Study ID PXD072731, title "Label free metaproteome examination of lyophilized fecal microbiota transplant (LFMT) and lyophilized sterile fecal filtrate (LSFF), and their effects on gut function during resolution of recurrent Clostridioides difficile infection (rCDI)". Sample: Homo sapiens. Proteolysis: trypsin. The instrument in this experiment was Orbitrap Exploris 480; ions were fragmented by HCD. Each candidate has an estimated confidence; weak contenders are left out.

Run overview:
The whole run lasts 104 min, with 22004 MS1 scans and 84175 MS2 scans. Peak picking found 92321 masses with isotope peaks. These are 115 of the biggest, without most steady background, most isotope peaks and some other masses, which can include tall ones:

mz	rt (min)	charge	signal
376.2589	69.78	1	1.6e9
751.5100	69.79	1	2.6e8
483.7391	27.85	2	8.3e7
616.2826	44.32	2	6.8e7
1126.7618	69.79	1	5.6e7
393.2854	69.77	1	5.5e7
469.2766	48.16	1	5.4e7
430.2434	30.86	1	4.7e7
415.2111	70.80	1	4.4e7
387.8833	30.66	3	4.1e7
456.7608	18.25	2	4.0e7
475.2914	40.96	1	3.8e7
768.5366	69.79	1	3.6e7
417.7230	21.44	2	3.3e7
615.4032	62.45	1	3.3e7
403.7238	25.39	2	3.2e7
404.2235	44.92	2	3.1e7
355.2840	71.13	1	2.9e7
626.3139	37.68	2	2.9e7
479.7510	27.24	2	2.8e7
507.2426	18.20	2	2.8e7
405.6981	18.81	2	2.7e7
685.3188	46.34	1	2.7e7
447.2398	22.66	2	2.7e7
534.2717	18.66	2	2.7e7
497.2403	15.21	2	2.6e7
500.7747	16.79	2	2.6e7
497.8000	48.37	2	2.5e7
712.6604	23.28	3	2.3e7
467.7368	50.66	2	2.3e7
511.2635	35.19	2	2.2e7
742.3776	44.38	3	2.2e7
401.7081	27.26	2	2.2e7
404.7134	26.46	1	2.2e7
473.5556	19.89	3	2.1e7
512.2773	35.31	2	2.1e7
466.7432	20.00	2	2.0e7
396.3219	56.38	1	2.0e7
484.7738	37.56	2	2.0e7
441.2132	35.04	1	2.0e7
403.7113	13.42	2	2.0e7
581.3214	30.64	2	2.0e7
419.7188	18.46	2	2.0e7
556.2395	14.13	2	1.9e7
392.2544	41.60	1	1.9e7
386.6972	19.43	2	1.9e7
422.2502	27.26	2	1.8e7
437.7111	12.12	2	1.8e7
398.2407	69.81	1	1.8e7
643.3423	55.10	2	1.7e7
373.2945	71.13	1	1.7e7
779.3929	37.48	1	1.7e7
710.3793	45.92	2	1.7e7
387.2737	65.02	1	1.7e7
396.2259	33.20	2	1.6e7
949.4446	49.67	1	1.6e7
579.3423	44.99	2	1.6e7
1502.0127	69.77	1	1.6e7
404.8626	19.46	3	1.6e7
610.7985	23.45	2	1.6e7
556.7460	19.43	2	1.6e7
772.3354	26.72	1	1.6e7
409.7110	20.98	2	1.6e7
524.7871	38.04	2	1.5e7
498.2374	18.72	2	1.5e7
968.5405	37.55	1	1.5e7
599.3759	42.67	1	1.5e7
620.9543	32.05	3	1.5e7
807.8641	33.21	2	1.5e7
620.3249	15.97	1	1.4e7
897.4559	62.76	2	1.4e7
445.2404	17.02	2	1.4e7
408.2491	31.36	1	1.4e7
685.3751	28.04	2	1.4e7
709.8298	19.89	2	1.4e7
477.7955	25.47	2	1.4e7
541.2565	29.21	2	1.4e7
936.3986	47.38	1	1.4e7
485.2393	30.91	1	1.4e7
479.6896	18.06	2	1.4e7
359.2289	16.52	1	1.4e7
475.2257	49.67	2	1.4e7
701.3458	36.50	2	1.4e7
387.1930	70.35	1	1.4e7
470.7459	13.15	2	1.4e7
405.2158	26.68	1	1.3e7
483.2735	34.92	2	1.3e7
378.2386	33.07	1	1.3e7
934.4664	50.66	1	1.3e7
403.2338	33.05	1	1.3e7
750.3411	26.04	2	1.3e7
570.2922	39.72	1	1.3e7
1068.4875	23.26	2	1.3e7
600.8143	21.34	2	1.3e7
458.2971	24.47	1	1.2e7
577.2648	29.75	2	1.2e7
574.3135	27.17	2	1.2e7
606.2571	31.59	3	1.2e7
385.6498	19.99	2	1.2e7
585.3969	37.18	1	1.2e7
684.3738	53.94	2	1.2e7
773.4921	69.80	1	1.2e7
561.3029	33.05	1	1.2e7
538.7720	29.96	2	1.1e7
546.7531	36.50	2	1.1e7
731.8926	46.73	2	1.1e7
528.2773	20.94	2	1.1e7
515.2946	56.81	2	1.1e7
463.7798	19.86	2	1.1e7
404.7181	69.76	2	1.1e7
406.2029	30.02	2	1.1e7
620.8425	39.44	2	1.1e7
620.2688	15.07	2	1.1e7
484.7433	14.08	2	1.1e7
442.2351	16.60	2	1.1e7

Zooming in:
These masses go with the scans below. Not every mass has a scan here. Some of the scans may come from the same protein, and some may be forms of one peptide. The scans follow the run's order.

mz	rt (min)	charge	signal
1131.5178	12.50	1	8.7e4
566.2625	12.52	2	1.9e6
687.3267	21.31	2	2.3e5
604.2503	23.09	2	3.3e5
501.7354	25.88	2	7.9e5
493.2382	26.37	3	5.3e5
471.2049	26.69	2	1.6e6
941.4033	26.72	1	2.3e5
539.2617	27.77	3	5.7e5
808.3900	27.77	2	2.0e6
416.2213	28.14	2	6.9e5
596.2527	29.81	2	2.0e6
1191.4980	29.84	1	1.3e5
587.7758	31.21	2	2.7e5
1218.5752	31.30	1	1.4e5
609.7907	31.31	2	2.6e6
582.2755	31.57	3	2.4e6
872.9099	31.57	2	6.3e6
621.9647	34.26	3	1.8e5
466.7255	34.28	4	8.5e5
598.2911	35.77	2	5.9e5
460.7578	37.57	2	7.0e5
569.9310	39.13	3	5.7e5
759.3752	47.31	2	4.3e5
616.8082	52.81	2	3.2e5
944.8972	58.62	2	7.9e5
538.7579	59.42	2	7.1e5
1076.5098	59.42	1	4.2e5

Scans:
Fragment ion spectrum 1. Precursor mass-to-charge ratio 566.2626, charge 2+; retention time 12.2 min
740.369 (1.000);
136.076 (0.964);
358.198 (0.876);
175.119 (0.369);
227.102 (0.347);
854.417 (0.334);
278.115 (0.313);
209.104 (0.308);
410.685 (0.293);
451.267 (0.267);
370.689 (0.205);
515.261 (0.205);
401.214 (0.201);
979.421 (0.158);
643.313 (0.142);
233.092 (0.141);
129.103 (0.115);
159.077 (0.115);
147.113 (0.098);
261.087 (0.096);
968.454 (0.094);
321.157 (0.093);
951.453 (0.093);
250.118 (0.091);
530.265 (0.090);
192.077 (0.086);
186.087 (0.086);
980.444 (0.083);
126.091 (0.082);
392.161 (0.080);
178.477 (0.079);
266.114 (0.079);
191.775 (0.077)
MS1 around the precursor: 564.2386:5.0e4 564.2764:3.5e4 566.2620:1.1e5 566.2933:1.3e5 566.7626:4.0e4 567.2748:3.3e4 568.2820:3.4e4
Rank 1: YNNPQNPER, 99%
Peak identities: 136.08 = imm. Y | 175.12 = y1 | 227.10 = int PE | 250.12 = a2 | 261.09 = b2-NH3 | 278.12 = b2 | 370.69 = y6^2 | 392.16 = b3 | 401.21 = y3 | 515.26 = y4 | 643.31 = y5 | 740.37 = y6 | 854.42 = y7 | 968.45 = y8

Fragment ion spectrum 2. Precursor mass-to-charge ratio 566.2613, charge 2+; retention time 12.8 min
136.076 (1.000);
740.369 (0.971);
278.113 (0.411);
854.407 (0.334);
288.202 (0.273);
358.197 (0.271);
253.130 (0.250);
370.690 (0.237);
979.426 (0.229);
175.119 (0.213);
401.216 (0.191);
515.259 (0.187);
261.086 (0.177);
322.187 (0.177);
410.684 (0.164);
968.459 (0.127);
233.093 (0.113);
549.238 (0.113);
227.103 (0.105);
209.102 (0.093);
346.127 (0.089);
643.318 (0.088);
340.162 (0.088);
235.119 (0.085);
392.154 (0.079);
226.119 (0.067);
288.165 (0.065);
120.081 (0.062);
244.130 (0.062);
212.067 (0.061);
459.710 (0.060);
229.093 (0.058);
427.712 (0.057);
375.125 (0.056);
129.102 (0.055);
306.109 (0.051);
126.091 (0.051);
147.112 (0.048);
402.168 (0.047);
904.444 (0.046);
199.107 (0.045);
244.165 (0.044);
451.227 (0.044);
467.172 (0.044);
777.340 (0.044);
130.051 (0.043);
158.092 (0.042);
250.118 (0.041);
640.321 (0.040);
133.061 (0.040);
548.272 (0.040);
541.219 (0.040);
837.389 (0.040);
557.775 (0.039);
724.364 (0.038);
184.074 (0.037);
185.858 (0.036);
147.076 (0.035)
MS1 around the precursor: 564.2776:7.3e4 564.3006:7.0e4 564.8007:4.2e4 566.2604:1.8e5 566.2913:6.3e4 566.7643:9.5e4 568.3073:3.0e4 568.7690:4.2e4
Same precursor as scan 1. Recurring here: scan 1's y1, y3, y4, y5, y6, y6^2, y7 and y8.
Rank 1: YNNPQNPER, 99%
Peak identities: 136.08 = imm. Y | 158.09 = y1-NH3 | 175.12 = y1 | 199.11 = int PE-CO | 226.12 = int PQ | 227.10 = int PE | 229.09 = int NN | 250.12 = a2 | 261.09 = b2-NH3 | 278.11 = b2 | 340.16 = int NPQ | 370.69 = y6^2 | 375.13 = b3-NH3 | 392.15 = b3 | 401.22 = y3 | 427.71 = y7^2 | 515.26 = y4 | 643.32 = y5 | 740.37 = y6 | 837.39 = y7-NH3 | 854.41 = y7 | 968.46 = y8

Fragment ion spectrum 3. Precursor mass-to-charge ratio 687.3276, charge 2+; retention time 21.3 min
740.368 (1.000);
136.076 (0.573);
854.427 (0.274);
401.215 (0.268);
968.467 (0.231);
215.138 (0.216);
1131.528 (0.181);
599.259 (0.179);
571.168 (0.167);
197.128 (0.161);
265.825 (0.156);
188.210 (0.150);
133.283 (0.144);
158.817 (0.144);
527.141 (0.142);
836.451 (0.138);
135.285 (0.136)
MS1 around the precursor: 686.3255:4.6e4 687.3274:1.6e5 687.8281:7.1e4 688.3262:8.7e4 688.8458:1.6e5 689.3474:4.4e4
Compared with scan 1, the neutral mass is about 242.13 Da heavier. The peaks in common include scan 1's y3, y6, y7 and y8.
Rank 1: ELYNNPQNPER, 99%
Peak identities: 136.08 = imm. Y | 215.14 = a2 | 401.22 = y3 | 740.37 = y6 | 854.43 = y7 | 968.47 = y8 | 1131.53 = y9

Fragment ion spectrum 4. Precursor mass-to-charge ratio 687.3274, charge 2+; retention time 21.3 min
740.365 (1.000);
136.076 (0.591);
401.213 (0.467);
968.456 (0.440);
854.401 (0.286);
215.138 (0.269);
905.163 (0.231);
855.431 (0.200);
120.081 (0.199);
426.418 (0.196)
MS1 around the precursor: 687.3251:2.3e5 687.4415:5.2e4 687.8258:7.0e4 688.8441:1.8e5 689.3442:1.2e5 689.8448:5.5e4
The same precursor as scan 3 and at about the same time. Recurring here: scan 3's y3, y6 and y8.
Rank 1: ELYNNPQNPER, 90%
Peak identities: 136.08 = imm. Y | 215.14 = a2 | 401.21 = y3 | 740.37 = y6 | 854.40 = y7 | 968.46 = y8

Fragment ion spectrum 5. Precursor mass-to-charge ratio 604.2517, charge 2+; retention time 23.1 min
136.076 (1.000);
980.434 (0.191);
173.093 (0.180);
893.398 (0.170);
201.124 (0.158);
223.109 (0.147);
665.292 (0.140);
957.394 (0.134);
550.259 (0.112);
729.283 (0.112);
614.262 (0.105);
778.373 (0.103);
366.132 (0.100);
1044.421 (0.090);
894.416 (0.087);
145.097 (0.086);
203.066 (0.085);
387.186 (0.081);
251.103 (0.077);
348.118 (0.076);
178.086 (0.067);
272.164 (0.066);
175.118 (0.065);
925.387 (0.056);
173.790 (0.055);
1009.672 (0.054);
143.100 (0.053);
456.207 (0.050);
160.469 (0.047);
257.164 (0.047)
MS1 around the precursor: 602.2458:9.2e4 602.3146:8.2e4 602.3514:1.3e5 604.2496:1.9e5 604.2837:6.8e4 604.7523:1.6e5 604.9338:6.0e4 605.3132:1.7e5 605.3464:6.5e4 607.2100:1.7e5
Rank 1: YSDIDYM[+15.9949]ER, 99%
Peak identities: 136.08 = imm. Y | 175.12 = y1 | 203.07 = int SD | 223.11 = a2 | 251.10 = b2 | 348.12 = b3-H2O | 366.13 = b3 | 550.26 = y4-CH4SO | 614.26 = y4 | 729.28 = y5 | 778.37 = y6-CH4SO | 893.40 = y7-CH4SO | 957.39 = y7 | 980.43 = y8-CH4SO | 1044.42 = y8

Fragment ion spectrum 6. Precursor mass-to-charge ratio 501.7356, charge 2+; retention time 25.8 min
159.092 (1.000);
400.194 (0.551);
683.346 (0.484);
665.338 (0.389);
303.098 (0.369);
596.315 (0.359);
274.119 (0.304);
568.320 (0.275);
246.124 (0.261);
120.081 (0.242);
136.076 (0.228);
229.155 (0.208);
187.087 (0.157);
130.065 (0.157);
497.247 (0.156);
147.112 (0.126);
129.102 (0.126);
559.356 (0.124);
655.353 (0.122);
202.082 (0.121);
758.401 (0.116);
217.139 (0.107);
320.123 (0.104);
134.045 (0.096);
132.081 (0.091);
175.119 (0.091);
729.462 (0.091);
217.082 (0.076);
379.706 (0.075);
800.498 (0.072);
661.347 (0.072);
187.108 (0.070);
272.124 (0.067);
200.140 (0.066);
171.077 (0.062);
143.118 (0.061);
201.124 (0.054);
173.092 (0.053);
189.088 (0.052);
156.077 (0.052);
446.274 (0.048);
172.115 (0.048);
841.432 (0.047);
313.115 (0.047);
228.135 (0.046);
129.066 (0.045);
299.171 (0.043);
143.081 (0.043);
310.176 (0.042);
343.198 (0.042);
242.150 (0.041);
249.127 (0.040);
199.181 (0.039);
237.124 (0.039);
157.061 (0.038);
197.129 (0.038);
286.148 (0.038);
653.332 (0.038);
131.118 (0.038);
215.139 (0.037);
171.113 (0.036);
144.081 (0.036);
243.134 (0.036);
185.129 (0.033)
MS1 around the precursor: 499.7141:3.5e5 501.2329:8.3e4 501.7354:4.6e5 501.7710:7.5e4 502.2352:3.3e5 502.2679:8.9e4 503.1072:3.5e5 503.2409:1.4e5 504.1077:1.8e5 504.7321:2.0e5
Rank 1: RQDPVSWD, 95%
Peak identities: 134.05 = y1 | 159.09 = imm. W | 249.13 = b4^2 | 320.12 = y2 | 400.19 = b3 | 497.25 = b4 | 568.32 = a5 | 596.32 = b5 | 655.35 = a6 | 665.34 = b6-H2O | 683.35 = b6

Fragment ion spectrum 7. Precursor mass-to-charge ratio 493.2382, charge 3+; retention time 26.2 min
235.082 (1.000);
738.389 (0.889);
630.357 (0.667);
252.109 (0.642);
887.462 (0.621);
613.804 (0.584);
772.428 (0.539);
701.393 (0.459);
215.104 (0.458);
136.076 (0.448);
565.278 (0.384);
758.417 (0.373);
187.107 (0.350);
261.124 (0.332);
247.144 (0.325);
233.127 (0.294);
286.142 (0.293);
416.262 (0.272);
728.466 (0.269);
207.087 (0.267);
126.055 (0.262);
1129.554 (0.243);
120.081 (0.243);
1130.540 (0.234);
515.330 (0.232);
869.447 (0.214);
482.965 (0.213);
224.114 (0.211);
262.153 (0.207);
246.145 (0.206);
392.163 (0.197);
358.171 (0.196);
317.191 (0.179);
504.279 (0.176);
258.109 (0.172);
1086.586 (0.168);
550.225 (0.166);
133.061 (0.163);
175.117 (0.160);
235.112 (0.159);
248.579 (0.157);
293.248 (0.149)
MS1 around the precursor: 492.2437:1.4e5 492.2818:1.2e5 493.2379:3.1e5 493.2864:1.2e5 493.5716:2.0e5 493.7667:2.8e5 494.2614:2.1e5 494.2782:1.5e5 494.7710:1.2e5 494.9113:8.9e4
Rank 1: NHPPYMPHLESR, 99%
Peak identities: 136.08 = imm. Y | 175.12 = y1 | 224.11 = a2 | 235.08 = b2-NH3 | 252.11 = b2 | 262.15 = y2 | 392.16 = int PYM | 504.28 = y4 | 565.28 = y9^2 | 613.80 = y10^2 | 738.39 = y6 | 1129.55 = y9

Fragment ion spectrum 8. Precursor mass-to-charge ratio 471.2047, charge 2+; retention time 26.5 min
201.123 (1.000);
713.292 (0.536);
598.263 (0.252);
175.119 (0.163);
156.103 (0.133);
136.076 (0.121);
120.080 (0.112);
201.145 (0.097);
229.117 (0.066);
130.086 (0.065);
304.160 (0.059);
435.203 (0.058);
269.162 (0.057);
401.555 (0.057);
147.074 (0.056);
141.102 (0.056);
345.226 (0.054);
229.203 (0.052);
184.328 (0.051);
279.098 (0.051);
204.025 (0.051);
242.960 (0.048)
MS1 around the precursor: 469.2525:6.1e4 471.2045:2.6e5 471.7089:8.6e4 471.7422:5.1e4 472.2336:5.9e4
Rank 1: DIDYMER, 99%
Peak identities: 136.08 = imm. Y | 175.12 = y1 | 201.12 = a2 | 229.12 = b2 | 279.10 = int DY | 304.16 = y2 | 435.20 = y3 | 598.26 = y4 | 713.29 = y5

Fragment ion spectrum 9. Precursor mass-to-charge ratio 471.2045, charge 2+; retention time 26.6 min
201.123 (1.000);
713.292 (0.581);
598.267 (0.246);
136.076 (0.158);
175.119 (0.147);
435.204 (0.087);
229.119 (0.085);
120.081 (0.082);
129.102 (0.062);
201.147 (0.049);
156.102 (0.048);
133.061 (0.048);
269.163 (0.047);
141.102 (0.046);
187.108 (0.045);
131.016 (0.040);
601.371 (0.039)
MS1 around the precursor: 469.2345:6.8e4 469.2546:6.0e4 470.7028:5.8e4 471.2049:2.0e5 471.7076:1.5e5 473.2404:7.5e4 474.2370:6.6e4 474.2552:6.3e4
The same precursor as scan 8 and at about the same time. Recurring here: that scan's b2, y1, y3, y4 and y5.
Rank 1: DIDYMER, 98%
Peak identities: 136.08 = imm. Y | 175.12 = y1 | 201.12 = a2 | 229.12 = b2 | 435.20 = y3 | 598.27 = y4 | 713.29 = y5

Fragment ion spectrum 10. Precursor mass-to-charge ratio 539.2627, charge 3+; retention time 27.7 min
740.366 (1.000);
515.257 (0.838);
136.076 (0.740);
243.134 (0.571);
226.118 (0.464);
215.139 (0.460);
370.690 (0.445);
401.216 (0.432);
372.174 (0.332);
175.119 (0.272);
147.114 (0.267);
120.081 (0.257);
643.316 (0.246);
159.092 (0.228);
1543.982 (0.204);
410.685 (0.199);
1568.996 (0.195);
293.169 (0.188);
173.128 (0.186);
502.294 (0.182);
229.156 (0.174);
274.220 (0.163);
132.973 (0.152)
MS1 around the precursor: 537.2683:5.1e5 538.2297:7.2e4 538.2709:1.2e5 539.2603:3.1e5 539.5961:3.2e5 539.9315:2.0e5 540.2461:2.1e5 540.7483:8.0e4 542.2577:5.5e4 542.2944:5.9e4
Compared with scan 1, the neutral mass is about 484.26 Da heavier. The peaks in common include that scan's y1, y3, y4, y5, y6 and y6^2.
Rank 1: IEELYNNPQNPER, 99%
Peak identities: 136.08 = imm. Y | 175.12 = y1 | 215.14 = a2 | 226.12 = int PQ | 243.13 = b2 | 370.69 = y6^2 | 372.17 = b3 | 401.22 = y3 | 515.26 = y4 | 643.32 = y5 | 740.37 = y6

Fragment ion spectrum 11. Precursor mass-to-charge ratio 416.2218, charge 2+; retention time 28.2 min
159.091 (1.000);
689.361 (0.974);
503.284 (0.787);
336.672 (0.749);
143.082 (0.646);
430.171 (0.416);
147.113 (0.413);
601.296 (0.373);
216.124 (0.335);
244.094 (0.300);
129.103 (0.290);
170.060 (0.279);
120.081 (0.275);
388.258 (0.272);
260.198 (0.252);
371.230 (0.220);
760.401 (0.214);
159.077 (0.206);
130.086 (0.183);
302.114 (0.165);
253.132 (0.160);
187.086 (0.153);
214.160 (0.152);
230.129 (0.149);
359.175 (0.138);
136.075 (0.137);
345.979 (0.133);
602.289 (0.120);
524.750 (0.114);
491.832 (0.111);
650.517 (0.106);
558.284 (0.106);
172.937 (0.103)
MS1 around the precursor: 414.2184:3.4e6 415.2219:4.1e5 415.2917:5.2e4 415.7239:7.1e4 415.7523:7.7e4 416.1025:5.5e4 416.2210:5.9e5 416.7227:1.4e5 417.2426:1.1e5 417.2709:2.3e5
Rank 1: AAWDQLK, 99%
Peak identities: 129.10 = y1-H2O | 130.09 = y1-NH3 | 143.08 = b2 | 147.11 = y1 | 159.09 = imm. W | 244.09 = int DQ | 260.20 = y2 | 302.11 = int WD | 336.67 = y5-NH3^2 | 371.23 = y3-NH3 | 388.26 = y3 | 430.17 = int WDQ | 503.28 = y4 | 689.36 = y5 | 760.40 = y6

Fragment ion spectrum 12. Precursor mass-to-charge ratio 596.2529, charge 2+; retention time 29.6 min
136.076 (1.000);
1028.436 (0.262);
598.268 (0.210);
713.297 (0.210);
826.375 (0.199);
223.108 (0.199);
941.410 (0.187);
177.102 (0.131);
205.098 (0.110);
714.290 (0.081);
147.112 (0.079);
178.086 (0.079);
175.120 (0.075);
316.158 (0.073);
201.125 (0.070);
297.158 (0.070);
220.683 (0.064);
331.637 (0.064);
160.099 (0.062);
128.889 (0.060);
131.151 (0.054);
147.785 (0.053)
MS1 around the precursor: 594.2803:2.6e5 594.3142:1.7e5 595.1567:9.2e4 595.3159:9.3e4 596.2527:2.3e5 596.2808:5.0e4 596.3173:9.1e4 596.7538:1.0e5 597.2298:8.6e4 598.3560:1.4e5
Compared with scan 5, this peptide measures about 16.00 Da lighter. Recurring here: scan 5's y1. Shifted by that mass: that scan's y4 to 598.27, y5 to 713.30, y7 to 941.41, y8 to 1028.44.
Rank 1: YSDIDYMER, 99%
Peak identities: 136.08 = imm. Y | 175.12 = y1 | 223.11 = a2 | 598.27 = y4 | 713.30 = y5 | 826.38 = y6 | 941.41 = y7 | 1028.44 = y8

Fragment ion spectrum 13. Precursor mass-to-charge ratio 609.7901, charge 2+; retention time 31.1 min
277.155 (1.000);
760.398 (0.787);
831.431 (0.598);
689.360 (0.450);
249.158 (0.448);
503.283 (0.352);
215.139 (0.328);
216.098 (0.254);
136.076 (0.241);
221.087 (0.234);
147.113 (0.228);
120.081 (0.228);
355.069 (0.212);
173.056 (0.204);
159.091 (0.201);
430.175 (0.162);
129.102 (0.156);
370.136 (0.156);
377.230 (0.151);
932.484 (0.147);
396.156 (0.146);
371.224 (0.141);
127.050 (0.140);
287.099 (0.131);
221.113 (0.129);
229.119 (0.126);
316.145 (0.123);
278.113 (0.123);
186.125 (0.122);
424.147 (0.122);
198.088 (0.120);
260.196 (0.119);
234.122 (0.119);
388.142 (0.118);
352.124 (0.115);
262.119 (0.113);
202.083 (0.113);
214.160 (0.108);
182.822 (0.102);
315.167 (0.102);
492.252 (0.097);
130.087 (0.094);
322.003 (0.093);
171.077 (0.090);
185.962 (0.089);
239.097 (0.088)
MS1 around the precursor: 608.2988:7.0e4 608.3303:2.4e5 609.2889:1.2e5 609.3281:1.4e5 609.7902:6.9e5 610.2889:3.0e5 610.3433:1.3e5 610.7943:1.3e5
Compared with scan 11, the neutral mass is about 387.14 Da heavier. Shared peaks include scan 11's y1, y2, y4, y5 and y6.
Rank 1: GDNTAAWDQLK, 99%
Peak identities: 129.10 = y1-H2O | 130.09 = y1-NH3 | 147.11 = y1 | 159.09 = imm. W | 173.06 = b2 | 260.20 = y2 | 287.10 = b3 | 370.14 = b4-H2O | 371.22 = y3-NH3 | 388.14 = b4 | 430.18 = int WDQ | 503.28 = y4 | 689.36 = y5 | 760.40 = y6 | 831.43 = y7 | 932.48 = y8

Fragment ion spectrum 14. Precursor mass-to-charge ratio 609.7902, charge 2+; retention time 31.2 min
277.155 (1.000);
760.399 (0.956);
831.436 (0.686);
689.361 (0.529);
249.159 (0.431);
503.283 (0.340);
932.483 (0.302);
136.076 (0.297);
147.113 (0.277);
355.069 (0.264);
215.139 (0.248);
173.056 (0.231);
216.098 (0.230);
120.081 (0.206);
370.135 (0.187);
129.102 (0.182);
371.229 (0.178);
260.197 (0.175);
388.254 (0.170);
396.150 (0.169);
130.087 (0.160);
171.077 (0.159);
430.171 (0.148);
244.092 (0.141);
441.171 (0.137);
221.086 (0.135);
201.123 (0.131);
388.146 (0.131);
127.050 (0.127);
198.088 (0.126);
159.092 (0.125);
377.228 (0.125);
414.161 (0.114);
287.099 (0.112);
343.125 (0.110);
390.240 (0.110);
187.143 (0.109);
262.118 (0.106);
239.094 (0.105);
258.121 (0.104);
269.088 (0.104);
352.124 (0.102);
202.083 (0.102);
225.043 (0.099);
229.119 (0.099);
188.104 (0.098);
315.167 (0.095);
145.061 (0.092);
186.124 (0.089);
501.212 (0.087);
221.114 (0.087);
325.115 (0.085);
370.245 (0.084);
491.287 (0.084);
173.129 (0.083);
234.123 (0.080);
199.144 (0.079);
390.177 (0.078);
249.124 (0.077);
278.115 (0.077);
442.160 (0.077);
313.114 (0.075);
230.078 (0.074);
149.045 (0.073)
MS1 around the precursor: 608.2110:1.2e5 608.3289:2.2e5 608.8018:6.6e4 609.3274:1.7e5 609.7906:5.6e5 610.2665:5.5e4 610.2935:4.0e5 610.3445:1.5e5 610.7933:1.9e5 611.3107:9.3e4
The same precursor as scan 13 and at about the same time. The peaks in common include that scan's b4, y1, y2, y4, y5, y6, y7 and y8.
Rank 1: GDNTAAWDQLK, 99%
Peak identities: 129.10 = y1-H2O | 130.09 = y1-NH3 | 145.06 = a2 | 147.11 = y1 | 159.09 = imm. W | 173.06 = b2 | 188.10 = int NT-CO | 198.09 = int NT-H2O | 202.08 = int DN-CO | 216.10 = int NT | 230.08 = int DN | 244.09 = int DQ | 258.12 = int AW | 260.20 = y2 | 269.09 = b3-H2O | 287.10 = b3 | 370.14 = b4-H2O | 370.25 = y3-H2O | 371.23 = y3-NH3 | 388.15 = b4 | 388.25 = y3 | 430.17 = int WDQ | 441.17 = b5-H2O | 442.16 = b5-NH3 | 501.21 = int AWDQ | 503.28 = y4 | 689.36 = y5 | 760.40 = y6 | 831.44 = y7 | 932.48 = y8

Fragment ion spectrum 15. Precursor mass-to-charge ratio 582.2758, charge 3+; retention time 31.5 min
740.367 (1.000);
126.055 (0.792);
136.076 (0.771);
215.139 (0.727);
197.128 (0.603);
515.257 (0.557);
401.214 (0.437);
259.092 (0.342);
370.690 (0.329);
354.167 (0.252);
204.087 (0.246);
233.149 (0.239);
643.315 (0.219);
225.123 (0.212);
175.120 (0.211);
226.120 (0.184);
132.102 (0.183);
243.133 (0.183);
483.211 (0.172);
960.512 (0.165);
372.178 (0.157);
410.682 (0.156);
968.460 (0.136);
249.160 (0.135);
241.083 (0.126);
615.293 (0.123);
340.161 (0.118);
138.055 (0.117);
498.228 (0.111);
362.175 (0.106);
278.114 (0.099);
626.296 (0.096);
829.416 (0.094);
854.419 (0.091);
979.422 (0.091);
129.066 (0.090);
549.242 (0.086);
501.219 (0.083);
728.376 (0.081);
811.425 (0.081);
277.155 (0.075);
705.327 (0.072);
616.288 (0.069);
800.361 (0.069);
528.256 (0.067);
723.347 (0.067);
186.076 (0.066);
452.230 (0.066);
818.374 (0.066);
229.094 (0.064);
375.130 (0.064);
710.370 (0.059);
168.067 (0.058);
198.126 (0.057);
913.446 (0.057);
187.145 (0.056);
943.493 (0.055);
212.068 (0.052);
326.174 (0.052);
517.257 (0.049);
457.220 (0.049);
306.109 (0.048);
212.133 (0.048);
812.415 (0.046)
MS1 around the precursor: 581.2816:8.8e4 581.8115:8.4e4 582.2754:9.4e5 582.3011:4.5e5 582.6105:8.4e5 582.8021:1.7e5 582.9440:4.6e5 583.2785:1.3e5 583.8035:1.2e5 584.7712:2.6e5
Relative to scan 10, this peptide measures about 129.04 Da heavier. Recurring here: scan 10's y1, y3, y4, y5, y6 and y6^2. Shifted by that mass: scan 10's b2 to 372.18 (b3 here), b3 to 501.22 (b4 here).
Rank 1: EIEELYNNPQNPER, 99%
Peak identities: 136.08 = imm. Y | 175.12 = y1 | 215.14 = a2 | 225.12 = b2-H2O | 226.12 = int PQ | 229.09 = int NN | 241.08 = int EE-H2O | 243.13 = b2 | 249.16 = int LY-CO | 259.09 = int EE | 277.16 = int LY | 278.11 = int YN | 340.16 = int NPQ | 354.17 = b3-H2O | 362.18 = y6-NH3^2 | 370.69 = y6^2 | 372.18 = b3 | 401.21 = y3 | 483.21 = b4-H2O | 498.23 = y4-NH3 | 501.22 = b4 | 515.26 = y4 | 626.30 = y5-NH3 | 643.32 = y5 | 723.35 = y6-NH3 | 740.37 = y6 | 854.42 = y7 | 968.46 = y8

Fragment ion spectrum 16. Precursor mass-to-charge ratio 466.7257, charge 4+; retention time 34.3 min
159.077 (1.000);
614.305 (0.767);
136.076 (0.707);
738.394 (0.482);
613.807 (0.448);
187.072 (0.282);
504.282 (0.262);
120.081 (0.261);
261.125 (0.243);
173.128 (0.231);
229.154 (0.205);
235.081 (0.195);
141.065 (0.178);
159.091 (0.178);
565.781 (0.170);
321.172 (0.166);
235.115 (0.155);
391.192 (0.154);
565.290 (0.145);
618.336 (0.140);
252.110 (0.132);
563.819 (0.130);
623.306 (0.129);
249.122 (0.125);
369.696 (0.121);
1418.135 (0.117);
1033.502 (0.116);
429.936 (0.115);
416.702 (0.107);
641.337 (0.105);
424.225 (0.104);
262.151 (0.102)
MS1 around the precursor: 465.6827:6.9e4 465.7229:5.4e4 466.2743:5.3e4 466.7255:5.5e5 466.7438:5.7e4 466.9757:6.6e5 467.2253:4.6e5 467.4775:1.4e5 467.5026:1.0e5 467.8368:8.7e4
Compared with scan 7, the neutral mass is about 386.18 Da heavier. Shared peaks include scan 7's y2, y4, y6 and y10^2.
Rank 1: DASLNHPPYMPHLESR, 99%
Peak identities: 136.08 = imm. Y | 159.08 = a2 | 187.07 = b2 | 252.11 = int NH | 261.13 = int PY | 262.15 = y2 | 321.17 = y5^2 | 369.70 = y6^2 | 391.19 = y3 | 416.70 = b8^2 | 504.28 = y4 | 613.81 = y10^2 | 641.34 = y5 | 738.39 = y6

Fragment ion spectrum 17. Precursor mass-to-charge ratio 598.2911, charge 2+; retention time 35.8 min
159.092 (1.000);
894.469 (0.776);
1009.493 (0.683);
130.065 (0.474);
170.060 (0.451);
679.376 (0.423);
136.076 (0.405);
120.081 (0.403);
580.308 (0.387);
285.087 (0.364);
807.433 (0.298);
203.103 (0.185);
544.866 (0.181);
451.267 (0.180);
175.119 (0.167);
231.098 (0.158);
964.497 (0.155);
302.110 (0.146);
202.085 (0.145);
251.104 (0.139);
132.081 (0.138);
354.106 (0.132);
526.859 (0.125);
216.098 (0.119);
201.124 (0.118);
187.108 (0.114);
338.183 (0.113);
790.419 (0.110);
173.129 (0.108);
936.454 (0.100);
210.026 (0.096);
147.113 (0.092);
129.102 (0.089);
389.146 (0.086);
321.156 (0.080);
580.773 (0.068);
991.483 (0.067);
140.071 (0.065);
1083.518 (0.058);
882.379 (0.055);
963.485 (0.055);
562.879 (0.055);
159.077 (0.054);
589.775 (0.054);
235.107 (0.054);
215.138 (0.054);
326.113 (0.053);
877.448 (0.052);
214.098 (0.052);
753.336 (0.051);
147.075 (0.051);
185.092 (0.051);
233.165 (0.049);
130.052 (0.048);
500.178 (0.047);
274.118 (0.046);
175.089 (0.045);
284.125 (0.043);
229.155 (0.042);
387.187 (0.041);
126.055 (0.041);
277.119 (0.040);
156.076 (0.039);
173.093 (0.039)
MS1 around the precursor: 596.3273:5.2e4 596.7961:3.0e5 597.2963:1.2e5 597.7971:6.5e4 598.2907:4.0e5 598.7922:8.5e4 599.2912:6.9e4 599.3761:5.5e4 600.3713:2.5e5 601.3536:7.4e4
Rank 1: WDSQVELYR, 99%
Peak identities: 136.08 = imm. Y | 159.09 = imm. W | 175.12 = y1 | 216.10 = int SQ | 274.12 = a2 | 302.11 = b2 | 321.16 = y2-NH3 | 338.18 = y2 | 389.15 = b3 | 451.27 = y3 | 500.18 = b4-NH3 | 580.31 = y4 | 589.78 = prec-NH3^2 | 679.38 = y5 | 790.42 = y6-NH3 | 807.43 = y6 | 877.45 = y7-NH3 | 894.47 = y7 | 991.48 = y8-H2O | 1009.49 = y8

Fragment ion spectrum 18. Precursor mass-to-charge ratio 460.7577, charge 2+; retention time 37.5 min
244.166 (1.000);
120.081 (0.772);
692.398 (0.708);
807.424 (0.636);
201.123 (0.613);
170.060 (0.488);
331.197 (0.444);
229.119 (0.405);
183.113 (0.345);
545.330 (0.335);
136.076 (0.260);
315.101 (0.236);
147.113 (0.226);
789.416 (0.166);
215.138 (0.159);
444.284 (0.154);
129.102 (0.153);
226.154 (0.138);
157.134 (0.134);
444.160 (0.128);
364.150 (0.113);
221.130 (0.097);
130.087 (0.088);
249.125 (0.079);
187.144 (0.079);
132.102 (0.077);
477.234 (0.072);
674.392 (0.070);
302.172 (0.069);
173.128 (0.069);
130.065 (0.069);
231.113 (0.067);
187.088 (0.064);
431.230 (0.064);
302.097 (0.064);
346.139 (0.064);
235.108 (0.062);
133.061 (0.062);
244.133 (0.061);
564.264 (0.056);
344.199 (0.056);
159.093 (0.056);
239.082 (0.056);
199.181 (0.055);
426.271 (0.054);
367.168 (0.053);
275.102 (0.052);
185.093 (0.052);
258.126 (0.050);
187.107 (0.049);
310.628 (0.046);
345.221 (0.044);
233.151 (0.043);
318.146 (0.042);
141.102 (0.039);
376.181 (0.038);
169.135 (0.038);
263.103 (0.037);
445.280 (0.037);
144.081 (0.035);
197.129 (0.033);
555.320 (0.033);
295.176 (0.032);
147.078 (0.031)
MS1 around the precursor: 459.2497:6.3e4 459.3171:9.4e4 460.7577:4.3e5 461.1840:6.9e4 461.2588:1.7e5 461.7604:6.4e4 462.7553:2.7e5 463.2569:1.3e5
Rank 1: LDFTLSPK, 99%
Peak identities: 120.08 = imm. F | 129.10 = y1-H2O | 130.09 = y1-NH3 | 147.11 = y1 | 185.09 = int SP | 187.14 = int TL-CO | 197.13 = int TL-H2O | 201.12 = a2 | 215.14 = int TL | 221.13 = int FT-CO | 226.15 = y2-H2O | 229.12 = b2 | 231.11 = int FT-H2O | 235.11 = int DF-CO | 244.17 = y2 | 249.13 = int FT | 263.10 = int DF | 302.17 = int TLS | 331.20 = y3 | 346.14 = int DFT-H2O | 364.15 = int DFT | 426.27 = y4-H2O | 444.28 = y4 | 477.23 = b4 | 545.33 = y5 | 674.39 = y6-H2O | 692.40 = y6 | 789.42 = y7-H2O | 807.42 = y7

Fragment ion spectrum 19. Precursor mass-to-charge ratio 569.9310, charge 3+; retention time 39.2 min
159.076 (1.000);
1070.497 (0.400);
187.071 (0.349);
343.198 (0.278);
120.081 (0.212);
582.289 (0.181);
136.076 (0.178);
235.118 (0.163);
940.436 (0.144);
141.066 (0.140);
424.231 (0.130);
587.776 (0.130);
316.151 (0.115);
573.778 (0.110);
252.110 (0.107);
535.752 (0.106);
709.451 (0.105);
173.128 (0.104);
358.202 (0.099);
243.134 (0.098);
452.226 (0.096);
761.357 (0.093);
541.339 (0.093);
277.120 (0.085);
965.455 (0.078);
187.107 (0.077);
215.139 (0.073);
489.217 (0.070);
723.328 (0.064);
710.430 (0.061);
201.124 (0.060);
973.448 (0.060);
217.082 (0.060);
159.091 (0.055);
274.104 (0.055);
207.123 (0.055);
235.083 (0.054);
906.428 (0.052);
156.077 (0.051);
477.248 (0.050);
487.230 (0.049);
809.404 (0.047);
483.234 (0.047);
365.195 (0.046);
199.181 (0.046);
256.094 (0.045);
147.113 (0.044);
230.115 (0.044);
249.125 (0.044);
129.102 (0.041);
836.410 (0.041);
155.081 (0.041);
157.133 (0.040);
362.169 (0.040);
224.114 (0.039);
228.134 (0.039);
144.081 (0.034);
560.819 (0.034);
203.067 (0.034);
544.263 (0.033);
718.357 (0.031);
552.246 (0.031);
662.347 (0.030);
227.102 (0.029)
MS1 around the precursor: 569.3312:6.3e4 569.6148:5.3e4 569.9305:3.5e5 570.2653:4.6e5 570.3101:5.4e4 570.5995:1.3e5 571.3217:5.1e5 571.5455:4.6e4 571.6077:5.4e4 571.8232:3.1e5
Compared with scan 16, the neutral mass is about 156.10 Da lighter. Recurring here: scan 16's b2. Moved by the same mass, divided by the ion's charge: that scan's y6 to 582.29 (y5 here), y10^2 to 535.75 (y9^2 here).
Rank 1: DASLNHPPYMPHLES, 75%
Peak identities: 136.08 = imm. Y | 159.08 = a2 | 187.07 = b2 | 217.08 = y2-H2O | 256.09 = b3-H2O | 274.10 = b3 | 365.20 = int LNH | 452.23 = int SLNH | 477.25 = int PHLE | 487.23 = y8^2 | 489.22 = int PPYM | 535.75 = y9^2 | 582.29 = y5 | 723.33 = int PPYMPH | 761.36 = y13^2 | 973.45 = y8 | 1070.50 = y9

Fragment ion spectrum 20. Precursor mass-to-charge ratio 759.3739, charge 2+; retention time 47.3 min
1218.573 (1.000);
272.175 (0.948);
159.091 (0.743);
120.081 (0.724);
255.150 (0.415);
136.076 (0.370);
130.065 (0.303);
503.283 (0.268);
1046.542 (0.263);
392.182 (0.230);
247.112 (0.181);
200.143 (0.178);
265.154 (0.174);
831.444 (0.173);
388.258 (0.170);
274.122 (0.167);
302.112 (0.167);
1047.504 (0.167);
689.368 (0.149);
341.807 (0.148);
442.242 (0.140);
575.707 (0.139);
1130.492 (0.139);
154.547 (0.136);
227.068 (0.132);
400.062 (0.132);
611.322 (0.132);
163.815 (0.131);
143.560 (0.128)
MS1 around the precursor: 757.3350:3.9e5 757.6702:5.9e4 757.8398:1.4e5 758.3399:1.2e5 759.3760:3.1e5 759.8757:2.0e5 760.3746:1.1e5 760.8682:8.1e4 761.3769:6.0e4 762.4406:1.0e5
Against scan 14, this peptide measures about 299.17 Da heavier. Shared peaks include that scan's y3, y4, y5 and y7.
Rank 1: WLGDNTAAWDQLK, 99%
Peak identities: 159.09 = imm. W | 272.18 = a2 | 388.26 = y3 | 503.28 = y4 | 689.37 = y5 | 831.44 = y7 | 1046.54 = y9 | 1130.49 = b10 | 1218.57 = y11

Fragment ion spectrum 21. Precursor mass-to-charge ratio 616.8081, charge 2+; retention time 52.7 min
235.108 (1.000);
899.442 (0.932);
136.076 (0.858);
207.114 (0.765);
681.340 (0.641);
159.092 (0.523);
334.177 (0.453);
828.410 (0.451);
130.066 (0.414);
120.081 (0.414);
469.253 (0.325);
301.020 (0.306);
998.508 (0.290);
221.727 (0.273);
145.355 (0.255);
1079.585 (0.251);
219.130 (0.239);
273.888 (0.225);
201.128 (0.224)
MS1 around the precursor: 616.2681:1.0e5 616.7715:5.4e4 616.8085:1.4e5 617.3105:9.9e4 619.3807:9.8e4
Rank 1: AYVAFPDFFR, 99%
Peak identities: 120.08 = imm. F | 136.08 = imm. Y | 207.11 = a2 | 235.11 = b2 | 334.18 = b3 | 469.25 = y3 | 681.34 = y5 | 828.41 = y6 | 899.44 = y7 | 998.51 = y8

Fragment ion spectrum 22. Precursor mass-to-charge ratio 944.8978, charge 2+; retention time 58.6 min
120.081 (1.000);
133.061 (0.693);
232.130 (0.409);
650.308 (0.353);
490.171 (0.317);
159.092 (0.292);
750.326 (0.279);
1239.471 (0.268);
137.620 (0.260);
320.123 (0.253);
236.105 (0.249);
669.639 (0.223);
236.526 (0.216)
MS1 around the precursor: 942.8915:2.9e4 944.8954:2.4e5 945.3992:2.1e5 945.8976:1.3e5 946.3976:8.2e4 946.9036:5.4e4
Rank 1: FDGMWIDMNEPSSFVN, 90%
Peak identities: 120.08 = imm. F | 133.06 = y1 | 159.09 = imm. W | 232.13 = y2 | 320.12 = b3 | 490.17 = int DGMW | 650.31 = y6 | 750.33 = b6 | 1239.47 = b10

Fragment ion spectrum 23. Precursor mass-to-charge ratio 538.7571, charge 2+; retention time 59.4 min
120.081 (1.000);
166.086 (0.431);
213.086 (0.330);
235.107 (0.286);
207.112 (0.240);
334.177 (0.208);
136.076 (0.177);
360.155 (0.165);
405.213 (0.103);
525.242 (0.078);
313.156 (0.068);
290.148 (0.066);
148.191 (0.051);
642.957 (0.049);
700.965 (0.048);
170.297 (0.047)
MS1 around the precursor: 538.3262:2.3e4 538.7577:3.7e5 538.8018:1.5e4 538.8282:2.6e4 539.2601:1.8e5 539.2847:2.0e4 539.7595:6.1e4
Compared with scan 21, the neutral mass is about 156.10 Da lighter. Shared peaks include scan 21's b2 and b3. Shifted by that mass: that scan's y3 to 313.16 (y2 here), y5 to 525.24 (y4 here).
Rank 1: AYVAFPDFF, 99%
Peak identities: 120.08 = imm. F | 136.08 = imm. Y | 166.09 = y1 | 207.11 = a2 | 213.09 = int PD | 235.11 = b2 | 313.16 = y2 | 334.18 = b3 | 360.16 = int FPD | 405.21 = b4 | 525.24 = y4

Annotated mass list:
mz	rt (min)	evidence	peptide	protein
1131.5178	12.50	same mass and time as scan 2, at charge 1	YNNPQNPER	MGAM
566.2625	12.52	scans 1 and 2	YNNPQNPER	MGAM
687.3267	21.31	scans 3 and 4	ELYNNPQNPER	MGAM
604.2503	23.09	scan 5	YSDIDYM[+15.9949]ER	MGAM
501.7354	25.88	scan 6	RQDPVSWD	MGAM
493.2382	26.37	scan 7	NHPPYMPHLESR	MGAM
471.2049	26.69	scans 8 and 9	DIDYMER	MGAM (or a close relative)
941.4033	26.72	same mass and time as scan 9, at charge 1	DIDYMER	MGAM (or a close relative)
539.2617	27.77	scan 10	IEELYNNPQNPER	MGAM
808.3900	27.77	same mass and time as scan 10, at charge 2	IEELYNNPQNPER	MGAM
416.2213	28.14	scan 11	AAWDQLK	MGAM
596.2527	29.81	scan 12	YSDIDYMER	MGAM
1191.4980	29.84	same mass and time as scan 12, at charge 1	YSDIDYMER	MGAM
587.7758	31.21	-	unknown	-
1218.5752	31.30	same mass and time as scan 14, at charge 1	GDNTAAWDQLK	MGAM
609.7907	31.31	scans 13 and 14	GDNTAAWDQLK	MGAM
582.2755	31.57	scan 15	EIEELYNNPQNPER	MGAM
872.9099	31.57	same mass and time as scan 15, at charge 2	EIEELYNNPQNPER	MGAM
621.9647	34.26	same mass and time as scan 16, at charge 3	DASLNHPPYMPHLESR	MGAM
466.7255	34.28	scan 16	DASLNHPPYMPHLESR	MGAM
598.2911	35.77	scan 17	WDSQVELYR	MGAM
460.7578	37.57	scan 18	LDFTLSPK	MGAM
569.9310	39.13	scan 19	DASLNHPPYMPHLES (uncertain)	MGAM, if the peptide is right
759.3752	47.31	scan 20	WLGDNTAAWDQLK	MGAM
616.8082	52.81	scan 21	AYVAFPDFFR	MGAM (or a close relative)
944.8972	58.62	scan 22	FDGMWIDMNEPSSFVN	MGAM
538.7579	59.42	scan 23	AYVAFPDFF	MGAM (or a close relative)
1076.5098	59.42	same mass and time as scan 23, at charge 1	AYVAFPDFF	MGAM (or a close relative)

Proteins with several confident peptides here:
- Scans 1, 2, 3, 4, 5, 6, 7, 8, 9, 10, 11, 12, 13, 14, 15, 16, 17, 18, 20, 21, 22 and 23: 17 peptides of Maltase-glucoamylase (MGAM, O43451). These scans cover residues 1277-1285, 1287-1294, 1369-1387, 1397-1410, 1414-1429, 1438-1453, 1523-1535 and 1591-1598 of its 2753 residues. 3 of the peptides could also come from a close relative. Scan 19 may belong here too.